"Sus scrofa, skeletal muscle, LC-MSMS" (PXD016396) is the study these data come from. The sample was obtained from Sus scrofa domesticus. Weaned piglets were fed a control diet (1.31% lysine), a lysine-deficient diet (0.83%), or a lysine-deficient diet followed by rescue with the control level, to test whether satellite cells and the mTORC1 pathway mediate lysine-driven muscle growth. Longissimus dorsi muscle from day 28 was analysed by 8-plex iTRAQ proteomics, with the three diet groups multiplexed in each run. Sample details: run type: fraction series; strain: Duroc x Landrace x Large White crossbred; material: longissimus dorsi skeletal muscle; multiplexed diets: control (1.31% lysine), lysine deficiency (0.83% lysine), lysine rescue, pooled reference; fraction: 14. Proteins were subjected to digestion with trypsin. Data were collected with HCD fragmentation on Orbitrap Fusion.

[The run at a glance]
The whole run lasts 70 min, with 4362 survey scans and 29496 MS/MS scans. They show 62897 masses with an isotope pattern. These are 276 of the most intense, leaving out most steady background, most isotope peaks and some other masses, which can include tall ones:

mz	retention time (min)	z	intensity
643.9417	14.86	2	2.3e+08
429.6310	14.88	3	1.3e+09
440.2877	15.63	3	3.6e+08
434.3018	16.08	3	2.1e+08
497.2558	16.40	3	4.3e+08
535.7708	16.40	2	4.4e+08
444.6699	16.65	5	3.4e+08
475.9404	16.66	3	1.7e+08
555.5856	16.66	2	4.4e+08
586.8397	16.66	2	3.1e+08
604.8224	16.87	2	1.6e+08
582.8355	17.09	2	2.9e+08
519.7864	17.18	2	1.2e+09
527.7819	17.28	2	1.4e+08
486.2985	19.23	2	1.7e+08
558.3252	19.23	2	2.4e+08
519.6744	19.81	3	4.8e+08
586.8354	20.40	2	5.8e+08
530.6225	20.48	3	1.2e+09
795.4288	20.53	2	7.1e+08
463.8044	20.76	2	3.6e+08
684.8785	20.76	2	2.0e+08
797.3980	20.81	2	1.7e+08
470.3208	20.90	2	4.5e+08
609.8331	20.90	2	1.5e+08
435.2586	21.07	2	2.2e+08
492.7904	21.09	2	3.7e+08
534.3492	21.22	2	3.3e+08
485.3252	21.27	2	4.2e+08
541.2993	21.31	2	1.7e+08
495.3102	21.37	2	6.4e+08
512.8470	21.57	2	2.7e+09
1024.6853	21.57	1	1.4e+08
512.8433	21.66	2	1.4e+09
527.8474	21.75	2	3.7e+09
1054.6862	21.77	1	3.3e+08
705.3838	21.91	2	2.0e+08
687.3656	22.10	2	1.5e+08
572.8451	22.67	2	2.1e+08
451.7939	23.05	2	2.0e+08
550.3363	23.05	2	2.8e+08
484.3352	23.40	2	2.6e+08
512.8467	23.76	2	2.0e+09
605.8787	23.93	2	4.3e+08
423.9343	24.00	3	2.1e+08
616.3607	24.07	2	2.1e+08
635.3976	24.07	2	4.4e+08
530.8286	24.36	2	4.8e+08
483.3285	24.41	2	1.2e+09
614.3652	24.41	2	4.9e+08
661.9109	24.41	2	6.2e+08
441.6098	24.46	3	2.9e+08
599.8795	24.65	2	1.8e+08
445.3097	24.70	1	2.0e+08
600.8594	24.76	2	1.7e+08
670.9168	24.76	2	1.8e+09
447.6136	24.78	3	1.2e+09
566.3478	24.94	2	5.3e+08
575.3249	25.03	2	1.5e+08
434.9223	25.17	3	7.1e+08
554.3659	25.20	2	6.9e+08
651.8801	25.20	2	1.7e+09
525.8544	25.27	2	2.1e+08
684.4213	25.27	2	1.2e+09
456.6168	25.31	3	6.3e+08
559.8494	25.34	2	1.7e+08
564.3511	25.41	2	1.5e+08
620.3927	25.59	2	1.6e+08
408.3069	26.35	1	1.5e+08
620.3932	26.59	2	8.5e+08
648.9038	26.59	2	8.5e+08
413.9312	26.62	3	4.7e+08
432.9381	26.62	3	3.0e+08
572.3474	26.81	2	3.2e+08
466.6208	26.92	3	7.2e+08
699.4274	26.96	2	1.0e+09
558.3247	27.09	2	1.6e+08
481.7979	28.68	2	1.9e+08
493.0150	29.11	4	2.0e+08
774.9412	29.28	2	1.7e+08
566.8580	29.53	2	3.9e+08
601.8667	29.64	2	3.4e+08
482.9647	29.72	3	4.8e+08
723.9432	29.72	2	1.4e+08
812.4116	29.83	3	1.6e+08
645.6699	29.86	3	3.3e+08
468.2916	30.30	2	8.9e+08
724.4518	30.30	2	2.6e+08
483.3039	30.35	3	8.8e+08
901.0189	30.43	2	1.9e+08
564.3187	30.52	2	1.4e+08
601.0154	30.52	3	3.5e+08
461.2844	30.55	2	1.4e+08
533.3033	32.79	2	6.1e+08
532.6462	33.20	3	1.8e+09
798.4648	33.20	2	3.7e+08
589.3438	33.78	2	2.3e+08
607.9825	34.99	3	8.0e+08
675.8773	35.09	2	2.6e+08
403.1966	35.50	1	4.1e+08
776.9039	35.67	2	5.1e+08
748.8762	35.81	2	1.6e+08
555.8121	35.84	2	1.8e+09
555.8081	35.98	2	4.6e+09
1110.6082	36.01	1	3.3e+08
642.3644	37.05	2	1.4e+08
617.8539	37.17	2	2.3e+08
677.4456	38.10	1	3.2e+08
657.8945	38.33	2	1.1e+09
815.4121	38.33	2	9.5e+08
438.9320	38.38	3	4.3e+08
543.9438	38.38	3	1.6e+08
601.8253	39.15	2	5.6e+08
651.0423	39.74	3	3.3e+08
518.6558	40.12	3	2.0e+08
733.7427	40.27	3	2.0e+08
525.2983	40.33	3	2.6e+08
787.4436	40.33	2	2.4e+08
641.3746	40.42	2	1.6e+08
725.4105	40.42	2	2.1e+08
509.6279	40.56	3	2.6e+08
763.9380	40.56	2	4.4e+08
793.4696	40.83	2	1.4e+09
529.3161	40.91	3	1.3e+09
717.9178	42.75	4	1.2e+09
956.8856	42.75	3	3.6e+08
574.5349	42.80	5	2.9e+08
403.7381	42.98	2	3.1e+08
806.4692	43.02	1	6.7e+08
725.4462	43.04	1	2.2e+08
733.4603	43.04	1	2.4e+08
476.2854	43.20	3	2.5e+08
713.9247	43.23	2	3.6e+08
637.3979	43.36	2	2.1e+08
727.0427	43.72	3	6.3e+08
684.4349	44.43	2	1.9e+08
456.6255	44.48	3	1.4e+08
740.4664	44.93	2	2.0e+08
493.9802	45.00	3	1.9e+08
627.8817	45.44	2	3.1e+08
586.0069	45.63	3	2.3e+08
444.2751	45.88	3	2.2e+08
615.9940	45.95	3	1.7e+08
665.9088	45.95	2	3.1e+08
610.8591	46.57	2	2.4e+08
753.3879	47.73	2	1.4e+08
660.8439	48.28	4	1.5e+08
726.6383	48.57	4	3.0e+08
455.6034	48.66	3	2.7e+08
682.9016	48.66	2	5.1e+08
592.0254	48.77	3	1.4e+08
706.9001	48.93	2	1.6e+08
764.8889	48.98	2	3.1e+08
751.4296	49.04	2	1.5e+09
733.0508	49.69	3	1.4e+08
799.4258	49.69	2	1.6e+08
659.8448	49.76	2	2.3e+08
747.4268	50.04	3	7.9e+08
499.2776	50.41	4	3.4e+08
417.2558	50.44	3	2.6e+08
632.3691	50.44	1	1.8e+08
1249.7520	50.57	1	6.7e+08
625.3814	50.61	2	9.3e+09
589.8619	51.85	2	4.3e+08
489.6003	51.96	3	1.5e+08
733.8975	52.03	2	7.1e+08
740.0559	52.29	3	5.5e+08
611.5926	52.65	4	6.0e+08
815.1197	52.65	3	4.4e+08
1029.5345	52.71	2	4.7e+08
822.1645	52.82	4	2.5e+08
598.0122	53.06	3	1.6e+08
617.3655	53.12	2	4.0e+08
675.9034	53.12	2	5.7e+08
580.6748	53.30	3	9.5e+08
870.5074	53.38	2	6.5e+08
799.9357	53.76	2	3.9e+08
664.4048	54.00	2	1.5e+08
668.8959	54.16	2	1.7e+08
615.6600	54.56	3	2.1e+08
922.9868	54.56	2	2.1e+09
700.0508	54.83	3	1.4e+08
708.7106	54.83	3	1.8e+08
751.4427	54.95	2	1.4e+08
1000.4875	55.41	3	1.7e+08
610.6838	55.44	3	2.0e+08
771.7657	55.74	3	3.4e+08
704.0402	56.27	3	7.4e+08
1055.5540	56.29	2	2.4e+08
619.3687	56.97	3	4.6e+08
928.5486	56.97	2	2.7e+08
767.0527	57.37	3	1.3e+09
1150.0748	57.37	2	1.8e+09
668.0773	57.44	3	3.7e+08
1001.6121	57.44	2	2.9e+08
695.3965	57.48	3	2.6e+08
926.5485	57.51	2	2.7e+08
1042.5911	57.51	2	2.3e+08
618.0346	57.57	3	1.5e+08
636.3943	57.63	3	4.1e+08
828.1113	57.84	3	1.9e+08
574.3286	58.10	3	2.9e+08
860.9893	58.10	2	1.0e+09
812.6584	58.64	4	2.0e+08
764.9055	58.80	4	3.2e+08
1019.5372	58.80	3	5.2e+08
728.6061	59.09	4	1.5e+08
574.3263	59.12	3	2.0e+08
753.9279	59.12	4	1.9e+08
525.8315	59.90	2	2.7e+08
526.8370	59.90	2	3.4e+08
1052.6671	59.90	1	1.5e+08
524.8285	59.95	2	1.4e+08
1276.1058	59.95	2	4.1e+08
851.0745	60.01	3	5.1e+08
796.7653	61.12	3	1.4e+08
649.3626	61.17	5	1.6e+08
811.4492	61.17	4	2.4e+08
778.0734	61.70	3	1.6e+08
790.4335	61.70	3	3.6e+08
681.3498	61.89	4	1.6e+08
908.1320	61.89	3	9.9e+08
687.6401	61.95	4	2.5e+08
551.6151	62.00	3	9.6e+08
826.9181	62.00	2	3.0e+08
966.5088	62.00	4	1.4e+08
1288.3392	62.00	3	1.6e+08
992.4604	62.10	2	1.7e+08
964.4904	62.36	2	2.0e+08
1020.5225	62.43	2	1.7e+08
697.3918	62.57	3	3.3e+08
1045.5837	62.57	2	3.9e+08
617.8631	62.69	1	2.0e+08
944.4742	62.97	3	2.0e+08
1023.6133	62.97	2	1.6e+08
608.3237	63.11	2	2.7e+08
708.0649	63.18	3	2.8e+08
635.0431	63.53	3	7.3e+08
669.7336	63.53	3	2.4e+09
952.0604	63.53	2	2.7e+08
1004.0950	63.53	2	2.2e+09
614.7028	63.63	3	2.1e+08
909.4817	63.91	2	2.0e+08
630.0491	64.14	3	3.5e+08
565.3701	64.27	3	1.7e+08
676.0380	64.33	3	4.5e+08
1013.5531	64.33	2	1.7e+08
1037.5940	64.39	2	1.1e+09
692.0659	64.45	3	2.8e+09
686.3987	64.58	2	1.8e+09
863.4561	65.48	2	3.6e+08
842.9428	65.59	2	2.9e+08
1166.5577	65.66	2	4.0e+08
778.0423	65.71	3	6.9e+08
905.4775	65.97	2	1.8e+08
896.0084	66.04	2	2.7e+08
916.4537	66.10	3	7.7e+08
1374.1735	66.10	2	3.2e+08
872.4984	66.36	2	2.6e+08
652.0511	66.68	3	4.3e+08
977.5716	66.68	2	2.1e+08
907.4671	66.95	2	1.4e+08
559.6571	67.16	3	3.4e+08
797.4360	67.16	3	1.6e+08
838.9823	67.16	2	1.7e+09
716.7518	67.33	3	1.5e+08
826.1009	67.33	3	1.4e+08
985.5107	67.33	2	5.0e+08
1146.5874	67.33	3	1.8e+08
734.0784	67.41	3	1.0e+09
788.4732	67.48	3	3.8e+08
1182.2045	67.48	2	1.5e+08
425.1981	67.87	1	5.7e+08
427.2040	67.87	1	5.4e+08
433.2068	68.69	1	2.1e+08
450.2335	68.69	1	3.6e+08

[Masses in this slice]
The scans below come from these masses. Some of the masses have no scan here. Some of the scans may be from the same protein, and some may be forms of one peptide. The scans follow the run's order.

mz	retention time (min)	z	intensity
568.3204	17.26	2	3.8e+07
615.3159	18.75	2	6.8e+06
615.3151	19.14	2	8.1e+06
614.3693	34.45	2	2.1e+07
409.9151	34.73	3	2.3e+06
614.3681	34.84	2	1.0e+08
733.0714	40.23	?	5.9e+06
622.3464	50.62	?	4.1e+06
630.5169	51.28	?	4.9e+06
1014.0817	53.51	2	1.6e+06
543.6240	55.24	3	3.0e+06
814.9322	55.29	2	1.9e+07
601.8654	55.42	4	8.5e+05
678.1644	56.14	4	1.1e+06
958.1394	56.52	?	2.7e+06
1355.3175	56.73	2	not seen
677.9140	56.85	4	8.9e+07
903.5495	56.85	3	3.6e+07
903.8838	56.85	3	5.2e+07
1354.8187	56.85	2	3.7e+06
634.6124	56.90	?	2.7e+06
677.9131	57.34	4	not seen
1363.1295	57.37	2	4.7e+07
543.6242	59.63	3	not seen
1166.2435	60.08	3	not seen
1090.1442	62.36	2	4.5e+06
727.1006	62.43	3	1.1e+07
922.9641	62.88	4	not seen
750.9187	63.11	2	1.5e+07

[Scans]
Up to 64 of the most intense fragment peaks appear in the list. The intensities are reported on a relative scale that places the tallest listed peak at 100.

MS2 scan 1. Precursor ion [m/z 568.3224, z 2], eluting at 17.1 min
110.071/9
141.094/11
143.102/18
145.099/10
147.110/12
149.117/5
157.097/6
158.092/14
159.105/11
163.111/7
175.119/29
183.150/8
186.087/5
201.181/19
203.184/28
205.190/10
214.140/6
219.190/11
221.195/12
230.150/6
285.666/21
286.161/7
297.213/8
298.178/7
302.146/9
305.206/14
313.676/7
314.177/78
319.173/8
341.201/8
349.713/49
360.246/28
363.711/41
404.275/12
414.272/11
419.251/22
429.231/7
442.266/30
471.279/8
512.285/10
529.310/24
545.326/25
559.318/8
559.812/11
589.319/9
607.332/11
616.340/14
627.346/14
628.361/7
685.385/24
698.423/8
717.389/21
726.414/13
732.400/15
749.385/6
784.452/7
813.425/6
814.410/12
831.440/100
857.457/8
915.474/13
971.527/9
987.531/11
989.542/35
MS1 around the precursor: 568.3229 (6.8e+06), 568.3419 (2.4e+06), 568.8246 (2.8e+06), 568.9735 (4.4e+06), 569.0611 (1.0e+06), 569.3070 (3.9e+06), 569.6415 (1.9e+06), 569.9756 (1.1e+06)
Rank 1: (itraq8)-NTSPISGR
Probability correct: 99%
Next best: n/a
Source protein: Titin (A0A480SN35)
What each peak is: y1+ = 175.119; y3+ = 319.173; y5+ = 529.310; y6+ = 616.340; y7+ = 717.389; b1+ = 419.251; b3+ = 607.332; y1-NH3+ = 158.092; y3-NH3+ = 302.146; y5-NH3+ = 512.285; b3-H2O+ = 589.319; parent-H2O++ = 559.318; parent-NH3++ = 559.812

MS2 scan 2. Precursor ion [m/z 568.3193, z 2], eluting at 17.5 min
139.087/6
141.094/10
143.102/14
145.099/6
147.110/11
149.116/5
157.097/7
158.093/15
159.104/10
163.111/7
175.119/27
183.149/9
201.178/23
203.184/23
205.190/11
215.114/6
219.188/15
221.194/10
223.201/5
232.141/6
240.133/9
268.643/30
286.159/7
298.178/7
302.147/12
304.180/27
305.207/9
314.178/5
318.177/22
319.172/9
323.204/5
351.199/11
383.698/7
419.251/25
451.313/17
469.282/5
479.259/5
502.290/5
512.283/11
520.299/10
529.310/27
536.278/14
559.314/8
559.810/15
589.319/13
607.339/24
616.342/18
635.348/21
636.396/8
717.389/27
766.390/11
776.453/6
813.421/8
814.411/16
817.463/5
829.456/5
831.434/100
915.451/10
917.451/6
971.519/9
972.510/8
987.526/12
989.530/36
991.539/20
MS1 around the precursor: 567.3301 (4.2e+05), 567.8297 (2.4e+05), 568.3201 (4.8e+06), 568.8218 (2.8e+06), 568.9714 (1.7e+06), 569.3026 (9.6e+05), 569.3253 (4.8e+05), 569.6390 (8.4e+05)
Same precursor as scan 1 and at about the same time. Shared peaks include scan 1's b1+, b3+, y1+, y3+, y5+, y6+ and y7+.
Rank 1: (itraq8)-NTSPISGR
Probability correct: 99%
Next best: n/a
Source protein: Titin (A0A480SN35)
What each peak is: y1+ = 175.119; y2+ = 232.141; y3+ = 319.172; y5+ = 529.310; y6+ = 616.342; y7+ = 717.389; b1+ = 419.251; b2+ = 520.299; b3+ = 607.339; b5+ = 817.463; y1-NH3+ = 158.093; y2-NH3+ = 215.114; y3-NH3+ = 302.147; y5-NH3+ = 512.283; b2-H2O+ = 502.290; b3-H2O+ = 589.319; parent-H2O++ = 559.314; parent-NH3++ = 559.810; SPI internal = 298.178

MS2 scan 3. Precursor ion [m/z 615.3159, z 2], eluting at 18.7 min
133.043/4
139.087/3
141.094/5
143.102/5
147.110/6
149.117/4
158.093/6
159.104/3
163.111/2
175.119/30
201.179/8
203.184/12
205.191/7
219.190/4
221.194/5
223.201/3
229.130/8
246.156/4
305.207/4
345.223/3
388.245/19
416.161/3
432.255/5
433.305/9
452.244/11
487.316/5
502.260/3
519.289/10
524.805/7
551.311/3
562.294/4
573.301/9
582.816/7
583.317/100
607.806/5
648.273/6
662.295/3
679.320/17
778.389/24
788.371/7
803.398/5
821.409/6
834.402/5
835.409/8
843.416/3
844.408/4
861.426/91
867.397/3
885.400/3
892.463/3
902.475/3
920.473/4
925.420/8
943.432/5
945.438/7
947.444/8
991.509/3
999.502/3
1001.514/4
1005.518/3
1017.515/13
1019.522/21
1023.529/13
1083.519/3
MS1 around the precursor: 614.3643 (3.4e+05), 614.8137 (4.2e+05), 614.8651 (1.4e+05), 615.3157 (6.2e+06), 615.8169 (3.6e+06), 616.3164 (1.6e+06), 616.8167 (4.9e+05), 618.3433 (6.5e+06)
Rank 1: (itraq8)-M(ox)VC(cam)SSVAR
Probability correct: 99%
Next best: n/a
Source protein: Titin (A0A480SN35)
What each peak is: y1+ = 175.119; y2+ = 246.156; y3+ = 345.223; y4+ = 432.255; y5+ = 519.289; y6+ = 679.320; y7+ = 778.389; b1+ = 452.244; b2+ = 551.311; b5+ = 885.400; y1-NH3+ = 158.093; y2-NH3+ = 229.130; y5-NH3+ = 502.260; y6-NH3+ = 662.295; b2-CH4SO+ = 487.316; b5-CH4SO+ = 821.409; b5-H2O+ = 867.397; parent-CH4SO++ = 583.317; imm C(cam) = 133.043

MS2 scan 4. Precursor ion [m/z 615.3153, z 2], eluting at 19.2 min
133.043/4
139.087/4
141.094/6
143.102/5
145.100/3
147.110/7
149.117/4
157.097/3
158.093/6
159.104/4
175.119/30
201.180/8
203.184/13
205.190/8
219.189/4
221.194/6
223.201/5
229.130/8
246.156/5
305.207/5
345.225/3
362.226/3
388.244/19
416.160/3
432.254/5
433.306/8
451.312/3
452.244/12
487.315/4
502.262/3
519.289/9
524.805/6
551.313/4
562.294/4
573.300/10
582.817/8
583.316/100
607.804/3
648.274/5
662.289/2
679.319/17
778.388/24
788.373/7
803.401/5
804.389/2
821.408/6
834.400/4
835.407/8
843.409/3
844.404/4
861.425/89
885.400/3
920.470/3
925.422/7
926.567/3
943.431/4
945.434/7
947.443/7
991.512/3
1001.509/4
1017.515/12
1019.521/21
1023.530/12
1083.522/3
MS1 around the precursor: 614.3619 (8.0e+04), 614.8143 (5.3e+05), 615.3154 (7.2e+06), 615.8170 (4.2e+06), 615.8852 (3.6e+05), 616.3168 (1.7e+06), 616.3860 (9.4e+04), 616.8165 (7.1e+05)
The same precursor as scan 3 and at about the same time. Shared peaks include scan 3's b2+, y1+, y2+, y3+, y4+, y5+, y6+ and y7+.
Rank 1: (itraq8)-M(ox)VC(cam)SSVAR
Probability correct: 99%
Next best: n/a
Source protein: Titin (A0A480SN35)
What each peak is: y1+ = 175.119; y2+ = 246.156; y3+ = 345.225; y4+ = 432.254; y5+ = 519.289; y6+ = 679.319; y7+ = 778.388; b1+ = 452.244; b2+ = 551.313; y1-NH3+ = 158.093; y2-NH3+ = 229.130; y5-NH3+ = 502.262; y6-NH3+ = 662.289; b2-CH4SO+ = 487.315; b5-CH4SO+ = 821.408; parent-CH4SO++ = 583.316; imm C(cam) = 133.043

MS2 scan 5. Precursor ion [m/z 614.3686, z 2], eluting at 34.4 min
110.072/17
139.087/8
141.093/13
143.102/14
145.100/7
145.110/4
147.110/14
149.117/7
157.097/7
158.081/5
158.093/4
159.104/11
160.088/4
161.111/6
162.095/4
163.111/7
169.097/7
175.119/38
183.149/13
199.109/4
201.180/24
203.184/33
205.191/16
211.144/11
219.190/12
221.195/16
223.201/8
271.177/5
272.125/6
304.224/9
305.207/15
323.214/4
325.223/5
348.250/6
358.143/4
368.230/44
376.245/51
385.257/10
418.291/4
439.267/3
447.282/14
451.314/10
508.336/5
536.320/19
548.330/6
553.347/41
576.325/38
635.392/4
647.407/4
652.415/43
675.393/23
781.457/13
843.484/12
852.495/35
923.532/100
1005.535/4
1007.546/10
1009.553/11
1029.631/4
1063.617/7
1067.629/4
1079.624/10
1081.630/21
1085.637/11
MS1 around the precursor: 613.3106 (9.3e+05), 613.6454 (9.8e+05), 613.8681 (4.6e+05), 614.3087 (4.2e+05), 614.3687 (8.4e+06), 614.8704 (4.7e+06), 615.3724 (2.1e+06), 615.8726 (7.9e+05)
Rank 1: (itraq8)-AAEVPAPIR
Probability correct: 99%
Next best: n/a
Source protein: Titin (A0A480SN35)
What each peak is: y1+ = 175.119; y3+ = 385.257; y5+ = 553.347; y6+ = 652.415; y7+ = 781.457; y8+ = 852.495; b1+ = 376.245; b2+ = 447.282; b3+ = 576.325; b4+ = 675.393; b6+ = 843.484; y1-NH3+ = 158.093; y2-NH3+ = 271.177; y3-NH3+ = 368.230; y4-NH3+ = 439.267; y5-NH3+ = 536.320; y6-NH3+ = 635.392; a1+ = 348.250; a3+ = 548.330; a4+ = 647.407; PA internal = 169.097; PI-CO internal = 183.149; PI internal = 211.144

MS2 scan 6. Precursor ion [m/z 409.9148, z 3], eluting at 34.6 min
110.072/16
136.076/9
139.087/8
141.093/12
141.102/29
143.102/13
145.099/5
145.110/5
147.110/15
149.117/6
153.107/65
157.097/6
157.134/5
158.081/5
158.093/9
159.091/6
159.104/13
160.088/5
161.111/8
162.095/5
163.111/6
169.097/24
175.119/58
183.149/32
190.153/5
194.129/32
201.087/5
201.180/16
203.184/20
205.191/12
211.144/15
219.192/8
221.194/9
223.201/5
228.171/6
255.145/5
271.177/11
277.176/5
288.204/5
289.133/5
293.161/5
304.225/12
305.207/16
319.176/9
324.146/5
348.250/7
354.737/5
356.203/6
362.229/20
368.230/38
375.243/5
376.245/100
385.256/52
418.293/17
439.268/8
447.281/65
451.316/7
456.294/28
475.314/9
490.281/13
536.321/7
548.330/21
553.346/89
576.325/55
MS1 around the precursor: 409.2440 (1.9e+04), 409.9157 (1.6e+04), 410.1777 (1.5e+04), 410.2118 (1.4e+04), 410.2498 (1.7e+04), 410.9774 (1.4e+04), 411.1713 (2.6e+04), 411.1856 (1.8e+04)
Same neutral mass as scan 5, at another charge and at about the same time. Shared peaks include scan 5's b3+, y1+, y3+ and y5+.
Rank 1: (itraq8)-AAEVPAPIR
Probability correct: 99%
Next best: n/a
Source protein: Titin (A0A480SN35)
What each peak is: y1+ = 175.119; y2+ = 288.204; y3+ = 385.256; y4+ = 456.294; y5+ = 553.346; y5++ = 277.176; b3+ = 576.325; y1-NH3+ = 158.093; y2-NH3+ = 271.177; y3-NH3+ = 368.230; y4-NH3+ = 439.268; y5-NH3+ = 536.321; a3+ = 548.330; PA-CO internal = 141.102; PA internal = 169.097; PI-CO internal = 183.149; AE internal = 201.087; PI internal = 211.144

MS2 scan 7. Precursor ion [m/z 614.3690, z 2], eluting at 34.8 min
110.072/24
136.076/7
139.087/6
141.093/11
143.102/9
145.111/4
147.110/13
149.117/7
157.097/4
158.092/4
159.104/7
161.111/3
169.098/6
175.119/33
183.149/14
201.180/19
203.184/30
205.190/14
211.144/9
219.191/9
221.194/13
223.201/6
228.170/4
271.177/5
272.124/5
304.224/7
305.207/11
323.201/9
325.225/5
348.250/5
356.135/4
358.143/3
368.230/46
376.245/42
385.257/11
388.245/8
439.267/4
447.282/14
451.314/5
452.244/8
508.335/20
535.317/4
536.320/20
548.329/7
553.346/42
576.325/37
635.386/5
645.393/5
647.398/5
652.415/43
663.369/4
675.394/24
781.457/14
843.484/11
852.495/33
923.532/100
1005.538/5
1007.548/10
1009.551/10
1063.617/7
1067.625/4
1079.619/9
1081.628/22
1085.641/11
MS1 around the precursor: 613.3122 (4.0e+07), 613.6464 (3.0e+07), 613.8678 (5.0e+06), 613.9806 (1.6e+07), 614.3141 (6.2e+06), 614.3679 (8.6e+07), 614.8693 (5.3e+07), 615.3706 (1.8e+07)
Same precursor as scan 5 and at about the same time. Recurring here: that scan's b4+, b6+, y1+, y3+, y5+, y6+, y7+ and y8+.
Rank 1: (itraq8)-AAEVPAPIR
Probability correct: 99%
Next best: n/a
Source protein: Titin (A0A480SN35)
What each peak is: y1+ = 175.119; y3+ = 385.257; y5+ = 553.346; y6+ = 652.415; y7+ = 781.457; y8+ = 852.495; b2+ = 447.282; b3+ = 576.325; b4+ = 675.394; b6+ = 843.484; y1-NH3+ = 158.092; y2-NH3+ = 271.177; y3-NH3+ = 368.230; y4-NH3+ = 439.267; y5-NH3+ = 536.320; y6-NH3+ = 635.386; a3+ = 548.329; PA internal = 169.098; PI-CO internal = 183.149; PI internal = 211.144

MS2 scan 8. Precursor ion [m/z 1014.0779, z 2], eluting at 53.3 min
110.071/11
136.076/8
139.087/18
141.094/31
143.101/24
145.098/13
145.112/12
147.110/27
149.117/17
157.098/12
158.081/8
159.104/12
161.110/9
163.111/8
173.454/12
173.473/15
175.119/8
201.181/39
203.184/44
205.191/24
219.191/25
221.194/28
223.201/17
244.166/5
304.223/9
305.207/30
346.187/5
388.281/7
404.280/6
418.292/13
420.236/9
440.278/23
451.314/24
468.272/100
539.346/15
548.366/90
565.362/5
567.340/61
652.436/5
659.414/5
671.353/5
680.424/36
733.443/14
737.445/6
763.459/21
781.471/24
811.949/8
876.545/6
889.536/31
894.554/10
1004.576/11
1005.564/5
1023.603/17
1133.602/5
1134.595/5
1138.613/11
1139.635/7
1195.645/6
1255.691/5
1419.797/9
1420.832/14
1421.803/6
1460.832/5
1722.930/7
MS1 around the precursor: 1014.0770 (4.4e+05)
Rank 1: (itraq8)-YVLTIEN(deam)GVGQPK(itraq8)
Probability correct: 99%
Next best: n/a
Source protein: Titin (A0A480SN35)
What each peak is: y1+ = 451.314; y2+ = 548.366; y4+ = 733.443; y6+ = 889.536; y8+ = 1133.602; y11+ = 1460.832; b1+ = 468.272; b2+ = 567.340; b3+ = 680.424; b4+ = 781.471; b5+ = 894.554; b6+ = 1023.603; b7+ = 1138.613; b8+ = 1195.645; b4-H2O+ = 763.459; b5-H2O+ = 876.545; a1+ = 440.278; a2+ = 539.346; a3+ = 652.436; parent-NH3++ = 1005.564; GV internal = 157.098; imm Y = 136.076; y8+ M+1 = 1134.595

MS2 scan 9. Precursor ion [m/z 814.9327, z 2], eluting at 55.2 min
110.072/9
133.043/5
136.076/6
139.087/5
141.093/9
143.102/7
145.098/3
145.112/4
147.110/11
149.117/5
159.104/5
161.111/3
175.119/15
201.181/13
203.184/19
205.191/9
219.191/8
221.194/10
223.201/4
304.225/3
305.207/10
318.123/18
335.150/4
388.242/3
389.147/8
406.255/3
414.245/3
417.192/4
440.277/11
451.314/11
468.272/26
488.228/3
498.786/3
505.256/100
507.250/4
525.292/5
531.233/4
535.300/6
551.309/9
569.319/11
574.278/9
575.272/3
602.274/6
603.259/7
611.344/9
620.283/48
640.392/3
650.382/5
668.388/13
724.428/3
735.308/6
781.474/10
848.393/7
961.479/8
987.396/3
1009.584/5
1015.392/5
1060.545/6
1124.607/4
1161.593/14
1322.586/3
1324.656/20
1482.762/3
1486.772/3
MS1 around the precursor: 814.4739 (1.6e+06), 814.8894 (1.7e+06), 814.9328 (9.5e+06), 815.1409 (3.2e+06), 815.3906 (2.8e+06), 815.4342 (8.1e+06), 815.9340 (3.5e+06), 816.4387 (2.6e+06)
Rank 1: (itraq8)-YTVILDN(deam)AVC(cam)R
Probability correct: 99%
Next best: n/a
Source protein: Titin (A0A480SN35)
What each peak is: y1+ = 175.119; y2+ = 335.150; y4+ = 505.256; y5+ = 620.283; y6+ = 735.308; y7+ = 848.393; y8+ = 961.479; y9+ = 1060.545; y10+ = 1161.593; b1+ = 468.272; b2+ = 569.319; b3+ = 668.388; b4+ = 781.474; b6+ = 1009.584; b7+ = 1124.607; y2-NH3+ = 318.123; y3-NH3+ = 417.192; y4-NH3+ = 488.228; y5-NH3+ = 603.259; b2-H2O+ = 551.309; b3-H2O+ = 650.382; a1+ = 440.277; a3+ = 640.392; imm C(cam) = 133.043; imm Y = 136.076

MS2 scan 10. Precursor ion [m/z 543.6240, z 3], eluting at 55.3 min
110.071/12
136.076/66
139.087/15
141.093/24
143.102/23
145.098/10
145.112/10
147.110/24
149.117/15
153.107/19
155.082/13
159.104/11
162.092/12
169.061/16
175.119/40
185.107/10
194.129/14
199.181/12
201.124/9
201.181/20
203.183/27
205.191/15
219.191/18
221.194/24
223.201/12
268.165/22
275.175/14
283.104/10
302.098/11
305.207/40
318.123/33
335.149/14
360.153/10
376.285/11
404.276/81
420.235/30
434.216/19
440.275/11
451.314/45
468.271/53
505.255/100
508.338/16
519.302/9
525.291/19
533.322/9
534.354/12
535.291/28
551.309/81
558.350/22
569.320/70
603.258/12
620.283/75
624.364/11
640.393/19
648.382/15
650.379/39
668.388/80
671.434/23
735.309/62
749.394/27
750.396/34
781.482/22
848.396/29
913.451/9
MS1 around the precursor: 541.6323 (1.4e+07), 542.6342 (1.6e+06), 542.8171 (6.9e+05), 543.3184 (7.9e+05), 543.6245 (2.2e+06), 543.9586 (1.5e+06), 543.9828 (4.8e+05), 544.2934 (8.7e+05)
Same neutral mass as scan 9, in a different charge state and at about the same time. Shared peaks include that scan's b3+, b4+, y1+, y2+, y4+, y5+, y6+ and y7+.
Rank 1: (itraq8)-YTVILDN(deam)AVC(cam)R
Probability correct: 99%
Next best: n/a
Source protein: Titin (A0A480SN35)
What each peak is: y1+ = 175.119; y2+ = 335.149; y3+ = 434.216; y4+ = 505.255; y5+ = 620.283; y6+ = 735.309; y7+ = 848.396; b1+ = 468.271; b2+ = 569.320; b3+ = 668.388; b4+ = 781.482; y2-NH3+ = 318.123; y5-NH3+ = 603.258; b2-H2O+ = 551.309; b3-H2O+ = 650.379; a1+ = 440.275; a3+ = 640.393; TV internal = 201.124; DN(deam)A internal = 302.098; imm Y = 136.076

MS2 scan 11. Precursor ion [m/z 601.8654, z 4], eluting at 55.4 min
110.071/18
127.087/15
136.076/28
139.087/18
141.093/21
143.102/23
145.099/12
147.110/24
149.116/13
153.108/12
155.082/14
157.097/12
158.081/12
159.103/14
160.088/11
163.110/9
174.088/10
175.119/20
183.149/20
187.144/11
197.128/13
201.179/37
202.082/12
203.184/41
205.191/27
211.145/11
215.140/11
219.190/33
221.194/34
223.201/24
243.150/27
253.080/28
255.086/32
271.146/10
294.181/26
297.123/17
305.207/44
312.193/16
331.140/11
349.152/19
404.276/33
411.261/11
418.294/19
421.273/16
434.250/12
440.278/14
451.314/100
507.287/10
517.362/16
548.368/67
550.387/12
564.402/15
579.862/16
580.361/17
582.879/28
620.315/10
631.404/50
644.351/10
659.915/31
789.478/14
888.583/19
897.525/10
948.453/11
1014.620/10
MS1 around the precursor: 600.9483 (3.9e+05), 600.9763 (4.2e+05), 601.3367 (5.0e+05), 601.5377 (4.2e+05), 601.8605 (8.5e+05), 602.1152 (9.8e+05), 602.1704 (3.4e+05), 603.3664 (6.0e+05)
Rank 1: NSFPITVITLGPPSK(itraq8)PK(itraq8)
Probability correct: 85%
Next best: anything else (15%)
Source protein: Titin (A0A480SN35)
What each peak is: y1+ = 451.314; y2+ = 548.368; y5++ = 582.879; y6++ = 631.404; y6+++ = 421.273; y7++ = 659.915; y7+++ = 440.278; b2+ = 202.082; b3+ = 349.152; b3-H2O+ = 331.140; a2+ = 174.088; PIT-H2O internal = 294.181; PIT internal = 312.193; PITV internal = 411.261

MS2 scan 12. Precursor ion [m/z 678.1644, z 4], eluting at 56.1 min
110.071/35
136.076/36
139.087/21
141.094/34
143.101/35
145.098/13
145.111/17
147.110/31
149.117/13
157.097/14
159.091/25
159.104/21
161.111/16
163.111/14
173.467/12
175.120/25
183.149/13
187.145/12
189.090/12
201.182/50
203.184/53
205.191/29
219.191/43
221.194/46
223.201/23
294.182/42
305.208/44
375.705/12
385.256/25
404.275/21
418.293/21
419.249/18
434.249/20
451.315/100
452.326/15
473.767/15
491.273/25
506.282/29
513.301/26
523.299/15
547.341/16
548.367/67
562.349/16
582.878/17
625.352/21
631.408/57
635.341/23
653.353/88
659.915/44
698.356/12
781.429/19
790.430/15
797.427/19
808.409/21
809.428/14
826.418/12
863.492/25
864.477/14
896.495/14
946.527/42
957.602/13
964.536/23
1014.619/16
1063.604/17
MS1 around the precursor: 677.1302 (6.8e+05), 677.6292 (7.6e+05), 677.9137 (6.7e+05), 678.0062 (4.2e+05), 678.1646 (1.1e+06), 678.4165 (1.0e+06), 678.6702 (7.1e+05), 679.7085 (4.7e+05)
Rank 1: (itraq8)-NSFPITVITLGPPSK(itraq8)PK(itraq8) picked at isotope +1
Probability correct: 99%
Next best: n/a
Source protein: Titin (A0A480SN35)
What each peak is: y1+ = 451.315; y2+ = 548.367; y5++ = 582.878; y6++ = 631.408; y7++ = 659.915; b1+ = 419.249; b2+ = 506.282; b3+ = 653.353; b5+ = 863.492; b6+ = 964.536; b7+ = 1063.604; b3-H2O+ = 635.341; b6-H2O+ = 946.527; a3+ = 625.352; intact tag = 305.208

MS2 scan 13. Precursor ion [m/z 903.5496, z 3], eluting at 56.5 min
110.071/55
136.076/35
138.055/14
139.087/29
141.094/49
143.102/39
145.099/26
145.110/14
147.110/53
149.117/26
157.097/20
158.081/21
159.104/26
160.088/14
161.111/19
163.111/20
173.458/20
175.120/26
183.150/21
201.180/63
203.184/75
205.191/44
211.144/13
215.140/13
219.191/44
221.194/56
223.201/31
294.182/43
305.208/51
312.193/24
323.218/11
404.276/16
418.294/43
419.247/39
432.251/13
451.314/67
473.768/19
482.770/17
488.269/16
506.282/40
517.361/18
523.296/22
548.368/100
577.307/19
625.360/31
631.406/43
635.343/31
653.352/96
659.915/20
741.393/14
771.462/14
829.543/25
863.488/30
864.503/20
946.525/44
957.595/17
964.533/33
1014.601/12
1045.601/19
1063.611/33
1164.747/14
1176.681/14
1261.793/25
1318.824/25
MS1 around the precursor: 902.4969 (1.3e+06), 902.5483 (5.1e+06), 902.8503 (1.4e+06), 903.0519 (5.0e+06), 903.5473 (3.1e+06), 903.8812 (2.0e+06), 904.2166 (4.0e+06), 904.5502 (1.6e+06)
Against scan 11, this peptide measures about 304.19 Da heavier. The peaks in common include scan 11's y1+, y2+, y6++ and y7++. Shifted by that mass: scan 11's b2+ to 506.282, b3+ to 653.352.
Rank 1: (itraq8)-NSFPITVITLGPPSK(itraq8)PK(itraq8)
Probability correct: 99%
Next best: n/a
Source protein: Titin (A0A480SN35)
What each peak is: y1+ = 451.314; y2+ = 548.368; y5+ = 1164.747; y6+ = 1261.793; y6++ = 631.406; y7+ = 1318.824; y7++ = 659.915; b2+ = 506.282; b3+ = 653.352; b5+ = 863.488; b6+ = 964.533; b7+ = 1063.611; b8+ = 1176.681; b2-H2O+ = 488.269; b3-H2O+ = 635.343; b6-H2O+ = 946.525; b7-H2O+ = 1045.601; a3+ = 625.360

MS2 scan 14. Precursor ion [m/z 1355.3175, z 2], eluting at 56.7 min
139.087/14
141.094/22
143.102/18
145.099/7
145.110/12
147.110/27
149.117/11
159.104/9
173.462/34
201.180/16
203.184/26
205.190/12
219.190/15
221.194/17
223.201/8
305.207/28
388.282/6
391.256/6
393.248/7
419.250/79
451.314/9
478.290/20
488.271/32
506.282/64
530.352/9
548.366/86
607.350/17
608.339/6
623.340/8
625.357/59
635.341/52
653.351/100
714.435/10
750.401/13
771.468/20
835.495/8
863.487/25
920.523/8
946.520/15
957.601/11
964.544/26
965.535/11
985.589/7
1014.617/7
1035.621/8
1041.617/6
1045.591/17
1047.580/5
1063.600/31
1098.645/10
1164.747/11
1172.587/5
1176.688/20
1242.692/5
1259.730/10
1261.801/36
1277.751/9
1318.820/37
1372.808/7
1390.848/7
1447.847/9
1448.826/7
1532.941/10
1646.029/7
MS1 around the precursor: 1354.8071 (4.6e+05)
Rank 1: (itraq8)-NSFPITVITLGPPSK(itraq8)PK(itraq8) picked at isotope +1
Probability correct: 99%
Next best: n/a
Source protein: Titin (A0A480SN35)
What each peak is: y1+ = 451.314; y2+ = 548.366; y5+ = 1164.747; y6+ = 1261.801; y7+ = 1318.820; y9+ = 1532.941; y10+ = 1646.029; b1+ = 419.250; b2+ = 506.282; b3+ = 653.351; b4+ = 750.401; b5+ = 863.487; b6+ = 964.544; b7+ = 1063.600; b8+ = 1176.688; b11+ = 1447.847; b2-H2O+ = 488.271; b3-H2O+ = 635.341; b6-H2O+ = 946.520; b7-H2O+ = 1045.591; b9-H2O+ = 1259.730; b10-H2O+ = 1372.808; a1+ = 391.256; a2+ = 478.290; a3+ = 625.357; a5+ = 835.495; PPSK(itraq8) internal = 714.435

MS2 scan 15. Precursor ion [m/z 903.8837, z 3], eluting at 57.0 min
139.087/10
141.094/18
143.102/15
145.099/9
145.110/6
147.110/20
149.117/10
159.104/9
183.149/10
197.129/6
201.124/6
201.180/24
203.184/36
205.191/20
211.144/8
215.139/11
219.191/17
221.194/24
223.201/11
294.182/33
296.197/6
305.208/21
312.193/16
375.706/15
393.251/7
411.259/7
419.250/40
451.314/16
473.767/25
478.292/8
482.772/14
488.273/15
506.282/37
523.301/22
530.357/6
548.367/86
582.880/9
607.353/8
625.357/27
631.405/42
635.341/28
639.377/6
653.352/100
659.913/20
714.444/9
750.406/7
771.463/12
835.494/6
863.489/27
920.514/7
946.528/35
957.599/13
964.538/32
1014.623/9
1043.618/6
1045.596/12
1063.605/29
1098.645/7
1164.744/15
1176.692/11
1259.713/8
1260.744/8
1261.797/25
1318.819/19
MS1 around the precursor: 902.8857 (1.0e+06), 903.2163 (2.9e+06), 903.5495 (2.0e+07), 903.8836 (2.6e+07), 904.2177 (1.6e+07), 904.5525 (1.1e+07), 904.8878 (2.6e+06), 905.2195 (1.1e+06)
Rank 1: (itraq8)-NSFPITVITLGPPSK(itraq8)PK(itraq8) picked at isotope +1
Probability correct: 99%
Next best: n/a
Source protein: Titin (A0A480SN35)
What each peak is: y1+ = 451.314; y2+ = 548.367; y5+ = 1164.744; y5++ = 582.880; y6+ = 1261.797; y6++ = 631.405; y7+ = 1318.819; y7++ = 659.913; b1+ = 419.250; b2+ = 506.282; b3+ = 653.352; b4+ = 750.406; b5+ = 863.489; b6+ = 964.538; b7+ = 1063.605; b8+ = 1176.692; y2-H2O+ = 530.357; b2-H2O+ = 488.273; b3-H2O+ = 635.341; b6-H2O+ = 946.528; b7-H2O+ = 1045.596; b9-H2O+ = 1259.713; a2+ = 478.292; a3+ = 625.357; a5+ = 835.494; PI-CO internal = 183.149; IT-H2O internal = 197.129; PI internal = 211.144; IT internal = 215.139; PITV internal = 411.259; PPSK(itraq8) internal = 714.444; intact tag = 305.208

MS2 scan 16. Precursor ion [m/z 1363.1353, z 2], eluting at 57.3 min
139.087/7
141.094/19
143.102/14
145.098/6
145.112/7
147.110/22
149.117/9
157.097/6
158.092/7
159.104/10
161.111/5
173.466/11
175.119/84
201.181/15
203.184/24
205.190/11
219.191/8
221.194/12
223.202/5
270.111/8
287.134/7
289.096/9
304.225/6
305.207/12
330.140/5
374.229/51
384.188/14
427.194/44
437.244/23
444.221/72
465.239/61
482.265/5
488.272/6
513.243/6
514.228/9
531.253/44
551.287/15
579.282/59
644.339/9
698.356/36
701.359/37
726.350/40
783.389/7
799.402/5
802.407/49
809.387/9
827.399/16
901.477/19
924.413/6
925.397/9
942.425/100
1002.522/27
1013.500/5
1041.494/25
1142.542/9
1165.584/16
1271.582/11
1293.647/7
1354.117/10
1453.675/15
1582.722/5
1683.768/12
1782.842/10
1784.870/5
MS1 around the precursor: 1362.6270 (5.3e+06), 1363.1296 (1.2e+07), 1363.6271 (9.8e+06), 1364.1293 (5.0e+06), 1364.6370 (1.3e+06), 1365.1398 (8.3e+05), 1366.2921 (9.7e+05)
Rank 1: (itraq8)-C(cam)NFTDVTEC(cam)QYTVTGLSPGDR picked at isotope +1
Probability correct: 99%
Next best: n/a
Source protein: Titin (A0A480SN35)
What each peak is: y1+ = 175.119; y4+ = 444.221; y5+ = 531.253; y6+ = 644.339; y7+ = 701.359; y8+ = 802.407; y9+ = 901.477; y10+ = 1002.522; y11+ = 1165.584; y12+ = 1293.647; y13+ = 1453.675; y14+ = 1582.722; y15+ = 1683.768; y16+ = 1782.842; b1+ = 465.239; b2+ = 579.282; b3+ = 726.350; b4+ = 827.399; b5+ = 942.425; b6+ = 1041.494; b7+ = 1142.542; b8+ = 1271.582; y1-NH3+ = 158.092; y3-NH3+ = 330.140; y4-NH3+ = 427.194; y5-H2O+ = 513.243; y5-NH3+ = 514.228; b4-H2O+ = 809.387; b5-H2O+ = 924.413; b5-NH3+ = 925.397; a1+ = 437.244; a2+ = 551.287; a3+ = 698.356; a6+ = 1013.500; parent-NH3++ = 1354.117; PGD internal = 270.111; C(cam)Q internal = 289.096

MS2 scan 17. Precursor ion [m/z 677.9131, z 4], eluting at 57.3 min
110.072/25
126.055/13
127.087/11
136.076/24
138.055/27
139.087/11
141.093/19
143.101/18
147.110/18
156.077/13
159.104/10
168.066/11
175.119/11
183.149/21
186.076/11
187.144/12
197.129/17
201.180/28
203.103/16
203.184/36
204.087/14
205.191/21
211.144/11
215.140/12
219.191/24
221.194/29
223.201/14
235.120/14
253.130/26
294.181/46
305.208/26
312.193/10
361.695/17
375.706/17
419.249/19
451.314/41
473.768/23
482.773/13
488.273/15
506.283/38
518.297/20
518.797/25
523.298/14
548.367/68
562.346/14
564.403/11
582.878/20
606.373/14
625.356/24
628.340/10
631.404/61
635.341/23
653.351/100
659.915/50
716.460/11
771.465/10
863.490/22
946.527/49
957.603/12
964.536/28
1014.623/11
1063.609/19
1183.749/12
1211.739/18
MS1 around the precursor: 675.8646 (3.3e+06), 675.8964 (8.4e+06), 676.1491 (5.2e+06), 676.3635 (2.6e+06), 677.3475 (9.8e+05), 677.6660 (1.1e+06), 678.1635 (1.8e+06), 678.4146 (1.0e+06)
The same neutral mass as scan 13, at another charge. Recurring here: scan 13's b3+, b5+, b6+, b7+, y1+, y2+, y6++ and y7++.
Rank 1: (itraq8)-NSFPITVITLGPPSK(itraq8)PK(itraq8)
Probability correct: 99%
Next best: n/a
Source protein: Titin (A0A480SN35)
What each peak is: y1+ = 451.314; y2+ = 548.367; y5++ = 582.878; y6++ = 631.404; y7++ = 659.915; y8++ = 716.460; b1+ = 419.249; b2+ = 506.283; b3+ = 653.351; b5+ = 863.490; b6+ = 964.536; b7+ = 1063.609; b2-H2O+ = 488.273; b3-H2O+ = 635.341; b6-H2O+ = 946.527; a3+ = 625.356; PI-CO internal = 183.149; PI internal = 211.144

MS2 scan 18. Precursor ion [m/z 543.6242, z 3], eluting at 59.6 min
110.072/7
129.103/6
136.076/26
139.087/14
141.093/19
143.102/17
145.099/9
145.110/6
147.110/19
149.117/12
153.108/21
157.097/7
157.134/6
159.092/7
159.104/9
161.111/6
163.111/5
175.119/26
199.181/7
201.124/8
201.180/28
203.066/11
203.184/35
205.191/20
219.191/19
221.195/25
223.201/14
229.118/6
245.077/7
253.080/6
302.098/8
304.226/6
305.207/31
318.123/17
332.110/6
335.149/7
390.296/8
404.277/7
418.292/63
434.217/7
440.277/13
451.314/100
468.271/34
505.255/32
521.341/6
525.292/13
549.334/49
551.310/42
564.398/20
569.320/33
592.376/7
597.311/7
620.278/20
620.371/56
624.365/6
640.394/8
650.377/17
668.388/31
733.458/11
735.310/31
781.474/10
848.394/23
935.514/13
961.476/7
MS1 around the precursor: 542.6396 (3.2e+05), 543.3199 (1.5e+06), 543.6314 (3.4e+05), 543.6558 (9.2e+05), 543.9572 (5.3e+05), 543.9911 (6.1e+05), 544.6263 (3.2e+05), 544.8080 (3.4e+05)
The same neutral mass as scan 9, at another charge, but 4 min later. The peaks in common include scan 9's b4+, y1+, y2+, y4+, y5+, y6+, y7+ and y8+.
Rank 1: (itraq8)-YTVILDN(deam)AVC(cam)R
Probability correct: 99%
Next best: n/a
Source protein: Titin (A0A480SN35)
What each peak is: y1+ = 175.119; y2+ = 335.149; y3+ = 434.217; y4+ = 505.255; y5+ = 620.278; y6+ = 735.310; y7+ = 848.394; y8+ = 961.476; b1+ = 468.271; b2+ = 569.320; b3+ = 668.388; b4+ = 781.474; y2-NH3+ = 318.123; b2-H2O+ = 551.310; b3-H2O+ = 650.377; a1+ = 440.277; a3+ = 640.394; DN(deam)A internal = 302.098; imm Y = 136.076

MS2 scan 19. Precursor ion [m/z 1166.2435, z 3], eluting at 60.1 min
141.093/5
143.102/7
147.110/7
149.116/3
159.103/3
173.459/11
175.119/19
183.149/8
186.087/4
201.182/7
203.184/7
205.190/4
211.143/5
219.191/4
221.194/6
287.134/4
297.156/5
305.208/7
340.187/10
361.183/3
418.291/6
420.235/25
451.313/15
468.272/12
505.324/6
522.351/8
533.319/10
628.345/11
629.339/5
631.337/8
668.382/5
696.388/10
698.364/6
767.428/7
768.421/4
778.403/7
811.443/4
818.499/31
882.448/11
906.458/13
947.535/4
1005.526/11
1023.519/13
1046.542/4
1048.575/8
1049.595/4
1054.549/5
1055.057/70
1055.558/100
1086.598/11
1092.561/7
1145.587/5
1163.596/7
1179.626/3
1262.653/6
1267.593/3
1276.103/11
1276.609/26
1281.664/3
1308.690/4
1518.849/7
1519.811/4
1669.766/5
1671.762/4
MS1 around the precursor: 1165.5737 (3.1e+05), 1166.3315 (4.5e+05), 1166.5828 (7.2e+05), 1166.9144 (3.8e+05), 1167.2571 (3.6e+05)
Rank 1: (itraq8)-YYFQVSAVNC(cam)AGQGEPIEMTEPAQAK(itraq8)
Probability correct: 99%
Next best: n/a
Source protein: Titin (A0A480SN35)
What each peak is: y1+ = 451.313; y2+ = 522.351; y5+ = 818.499; y6+ = 947.535; y7+ = 1048.575; y8+ = 1179.626; b1+ = 468.272; b2+ = 631.337; b3+ = 778.403; b4+ = 906.458; b5+ = 1005.526; b6+ = 1092.561; b7+ = 1163.596; b8+ = 1262.653; y2-NH3+ = 505.324; b7-H2O+ = 1145.587; intact tag = 305.208

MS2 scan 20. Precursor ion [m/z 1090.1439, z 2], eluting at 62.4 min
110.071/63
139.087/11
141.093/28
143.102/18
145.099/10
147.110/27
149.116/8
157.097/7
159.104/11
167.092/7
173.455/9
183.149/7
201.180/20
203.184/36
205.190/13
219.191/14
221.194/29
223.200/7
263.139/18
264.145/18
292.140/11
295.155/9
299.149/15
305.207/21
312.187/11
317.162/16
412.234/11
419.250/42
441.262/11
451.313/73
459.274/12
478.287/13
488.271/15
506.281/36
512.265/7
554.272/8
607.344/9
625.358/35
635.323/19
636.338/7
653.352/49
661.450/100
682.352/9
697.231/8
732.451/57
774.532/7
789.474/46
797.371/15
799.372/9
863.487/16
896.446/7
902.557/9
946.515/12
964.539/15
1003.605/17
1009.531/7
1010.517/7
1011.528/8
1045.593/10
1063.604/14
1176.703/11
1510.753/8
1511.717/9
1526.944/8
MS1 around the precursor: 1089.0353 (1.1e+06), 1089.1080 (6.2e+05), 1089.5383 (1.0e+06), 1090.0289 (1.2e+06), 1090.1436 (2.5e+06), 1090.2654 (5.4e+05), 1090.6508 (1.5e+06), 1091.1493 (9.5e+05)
Compared with scan 17, the neutral mass is about 529.35 Da lighter. The peaks in common include that scan's b1+, b2+, b3+, b5+, b6+, b7+ and y1+.
Rank 1: (itraq8)-NSFPITVITLGPPSK(itraq8)
Probability correct: 99%
Next best: n/a
Source protein: Titin (A0A480SN35)
What each peak is: y1+ = 451.313; y4+ = 732.451; y5+ = 789.474; y6+ = 902.557; y7+ = 1003.605; y12+ = 1526.944; b1+ = 419.250; b2+ = 506.281; b3+ = 653.352; b5+ = 863.487; b6+ = 964.539; b7+ = 1063.604; b2-H2O+ = 488.271; b6-H2O+ = 946.515; b7-H2O+ = 1045.593; a2+ = 478.287; a3+ = 625.358

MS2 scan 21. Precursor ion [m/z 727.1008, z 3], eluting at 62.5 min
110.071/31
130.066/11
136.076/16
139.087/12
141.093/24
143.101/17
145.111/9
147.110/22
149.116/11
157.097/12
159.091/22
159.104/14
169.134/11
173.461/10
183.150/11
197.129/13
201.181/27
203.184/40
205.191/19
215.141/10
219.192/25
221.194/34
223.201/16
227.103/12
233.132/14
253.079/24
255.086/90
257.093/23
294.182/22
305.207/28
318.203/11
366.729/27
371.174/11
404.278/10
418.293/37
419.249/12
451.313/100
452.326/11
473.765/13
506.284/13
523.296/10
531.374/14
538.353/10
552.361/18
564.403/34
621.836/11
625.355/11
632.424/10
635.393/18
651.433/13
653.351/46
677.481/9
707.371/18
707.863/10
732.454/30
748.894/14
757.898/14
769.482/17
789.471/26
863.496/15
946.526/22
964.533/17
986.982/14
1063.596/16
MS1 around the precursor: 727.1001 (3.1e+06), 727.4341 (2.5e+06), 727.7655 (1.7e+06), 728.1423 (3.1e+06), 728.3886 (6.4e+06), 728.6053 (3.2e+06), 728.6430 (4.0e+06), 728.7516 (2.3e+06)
The same neutral mass as scan 20, in a different charge state and at about the same time. Shared peaks include scan 20's b2+, b3+, b5+, b6+, b7+, y1+, y4+ and y5+.
Rank 1: (itraq8)-NSFPITVITLGPPSK(itraq8)
Probability correct: 99%
Next best: n/a
Source protein: Titin (A0A480SN35)
What each peak is: y1+ = 451.313; y2+ = 538.353; y3+ = 635.393; y3++ = 318.203; y4+ = 732.454; y4++ = 366.729; y5+ = 789.471; b1+ = 419.249; b2+ = 506.284; b3+ = 653.351; b5+ = 863.496; b6+ = 964.533; b7+ = 1063.596; b6-H2O+ = 946.526; a3+ = 625.355

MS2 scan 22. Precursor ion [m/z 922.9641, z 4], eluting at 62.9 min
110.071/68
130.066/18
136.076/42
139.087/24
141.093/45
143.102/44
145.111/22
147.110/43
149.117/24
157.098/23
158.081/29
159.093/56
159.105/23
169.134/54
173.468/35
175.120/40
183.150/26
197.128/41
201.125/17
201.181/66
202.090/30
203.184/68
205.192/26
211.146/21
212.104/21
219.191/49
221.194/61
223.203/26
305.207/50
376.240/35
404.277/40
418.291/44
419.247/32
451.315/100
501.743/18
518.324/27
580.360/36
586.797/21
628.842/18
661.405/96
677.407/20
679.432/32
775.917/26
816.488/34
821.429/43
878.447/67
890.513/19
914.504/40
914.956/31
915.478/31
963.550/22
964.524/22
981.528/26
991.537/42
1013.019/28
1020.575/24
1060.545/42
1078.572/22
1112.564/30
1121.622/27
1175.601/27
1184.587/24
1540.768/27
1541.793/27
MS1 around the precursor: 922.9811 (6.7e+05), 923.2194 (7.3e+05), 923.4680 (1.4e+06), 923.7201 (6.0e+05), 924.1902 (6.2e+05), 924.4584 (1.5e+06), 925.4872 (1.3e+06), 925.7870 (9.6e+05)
Rank 1: (itraq8)-NVTSDGISLTWDAPVYDGGSEVTGFHVEK(itraq8)
Probability correct: 99%
Next best: n/a
Source protein: Titin (A0A480SN35)
What each peak is: y1+ = 451.315; y2+ = 580.360; y3+ = 679.432; y4+ = 816.488; y5+ = 963.550; y6+ = 1020.575; y7+ = 1121.622; y12++ = 775.917; y14++ = 914.956; y16++ = 1013.019; b2+ = 518.324; b5+ = 821.429; b6+ = 878.447; b7+ = 991.537; b8+ = 1078.572; b8-H2O+ = 1060.545; imm H = 110.071; imm Y = 136.076; imm W = 159.093

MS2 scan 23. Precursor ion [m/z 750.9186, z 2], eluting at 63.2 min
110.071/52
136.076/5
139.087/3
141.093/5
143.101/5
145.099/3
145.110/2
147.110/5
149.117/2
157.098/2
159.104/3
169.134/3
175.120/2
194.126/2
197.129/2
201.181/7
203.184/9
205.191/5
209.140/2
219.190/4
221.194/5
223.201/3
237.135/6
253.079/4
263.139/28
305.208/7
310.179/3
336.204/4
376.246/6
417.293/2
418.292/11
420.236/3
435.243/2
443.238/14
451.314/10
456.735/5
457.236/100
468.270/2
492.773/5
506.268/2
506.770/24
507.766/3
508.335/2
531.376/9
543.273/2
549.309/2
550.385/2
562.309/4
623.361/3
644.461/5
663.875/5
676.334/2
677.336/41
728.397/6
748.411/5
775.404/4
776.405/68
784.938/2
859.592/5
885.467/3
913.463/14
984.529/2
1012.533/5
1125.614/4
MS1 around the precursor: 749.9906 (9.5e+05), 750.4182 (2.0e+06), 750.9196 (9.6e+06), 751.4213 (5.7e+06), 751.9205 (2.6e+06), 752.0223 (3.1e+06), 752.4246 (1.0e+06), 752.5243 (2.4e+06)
Rank 1: (itraq8)-AGEDVHVLIPF
Probability correct: 99%
Next best: n/a
Source protein: Titin (A0A480SN35)
What each peak is: y2+ = 263.139; b1+ = 376.246; b3+ = 562.309; b4+ = 677.336; b5+ = 776.405; b6+ = 913.463; b6++ = 457.236; b7+ = 1012.533; b7++ = 506.770; b8+ = 1125.614; a5+ = 748.411; a6+ = 885.467; VH-CO internal = 209.140; VH internal = 237.135; VHV internal = 336.204; imm H = 110.071

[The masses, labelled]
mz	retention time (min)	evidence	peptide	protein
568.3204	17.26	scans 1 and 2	(itraq8)-NTSPISGR	Titin (A0A480SN35)
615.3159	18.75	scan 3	(itraq8)-M(ox)VC(cam)SSVAR	Titin (A0A480SN35)
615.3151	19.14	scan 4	(itraq8)-M(ox)VC(cam)SSVAR	Titin (A0A480SN35)
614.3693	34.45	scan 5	(itraq8)-AAEVPAPIR	Titin (A0A480SN35)
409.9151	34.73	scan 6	(itraq8)-AAEVPAPIR	Titin (A0A480SN35)
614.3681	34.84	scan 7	(itraq8)-AAEVPAPIR	Titin (A0A480SN35)
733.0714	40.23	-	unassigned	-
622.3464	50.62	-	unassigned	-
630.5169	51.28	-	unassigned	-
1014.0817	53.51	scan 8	(itraq8)-YVLTIEN(deam)GVGQPK(itraq8)	Titin (A0A480SN35)
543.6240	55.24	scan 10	(itraq8)-YTVILDN(deam)AVC(cam)R	Titin (A0A480SN35)
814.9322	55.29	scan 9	(itraq8)-YTVILDN(deam)AVC(cam)R	Titin (A0A480SN35)
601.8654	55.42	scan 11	NSFPITVITLGPPSK(itraq8)PK(itraq8)	Titin (A0A480SN35)
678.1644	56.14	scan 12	(itraq8)-NSFPITVITLGPPSK(itraq8)PK(itraq8) picked at isotope +1	Titin (A0A480SN35)
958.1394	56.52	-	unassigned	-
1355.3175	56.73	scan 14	(itraq8)-NSFPITVITLGPPSK(itraq8)PK(itraq8) picked at isotope +1	Titin (A0A480SN35)
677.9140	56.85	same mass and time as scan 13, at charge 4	(itraq8)-NSFPITVITLGPPSK(itraq8)PK(itraq8)	Titin (A0A480SN35)
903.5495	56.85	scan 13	(itraq8)-NSFPITVITLGPPSK(itraq8)PK(itraq8)	Titin (A0A480SN35)
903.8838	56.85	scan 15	(itraq8)-NSFPITVITLGPPSK(itraq8)PK(itraq8) picked at isotope +1	Titin (A0A480SN35)
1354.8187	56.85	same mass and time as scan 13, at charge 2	(itraq8)-NSFPITVITLGPPSK(itraq8)PK(itraq8)	Titin (A0A480SN35)
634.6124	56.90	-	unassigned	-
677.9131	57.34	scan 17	(itraq8)-NSFPITVITLGPPSK(itraq8)PK(itraq8)	Titin (A0A480SN35)
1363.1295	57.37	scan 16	(itraq8)-C(cam)NFTDVTEC(cam)QYTVTGLSPGDR picked at isotope +1	Titin (A0A480SN35)
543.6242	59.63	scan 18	(itraq8)-YTVILDN(deam)AVC(cam)R	Titin (A0A480SN35)
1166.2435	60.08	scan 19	(itraq8)-YYFQVSAVNC(cam)AGQGEPIEMTEPAQAK(itraq8)	Titin (A0A480SN35)
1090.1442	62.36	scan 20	(itraq8)-NSFPITVITLGPPSK(itraq8)	Titin (A0A480SN35)
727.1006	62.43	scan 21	(itraq8)-NSFPITVITLGPPSK(itraq8)	Titin (A0A480SN35)
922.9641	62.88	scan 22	(itraq8)-NVTSDGISLTWDAPVYDGGSEVTGFHVEK(itraq8)	Titin (A0A480SN35)
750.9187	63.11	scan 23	(itraq8)-AGEDVHVLIPF	Titin (A0A480SN35)

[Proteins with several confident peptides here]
- Scans 1, 2, 3, 4, 5, 6, 7, 8, 9, 10, 11, 12, 13, 14, 15, 16, 17, 18, 19, 20, 21, 22 and 23: 11 peptides of Titin (A0A480SN35). These scans cover residues 22013-22038, 22060-22070, 22117-22129, 22234-22242, 22409-22436, 22481-22488, 22542-22570, 22582-22589 and 22678-22698 of its 28113 residues.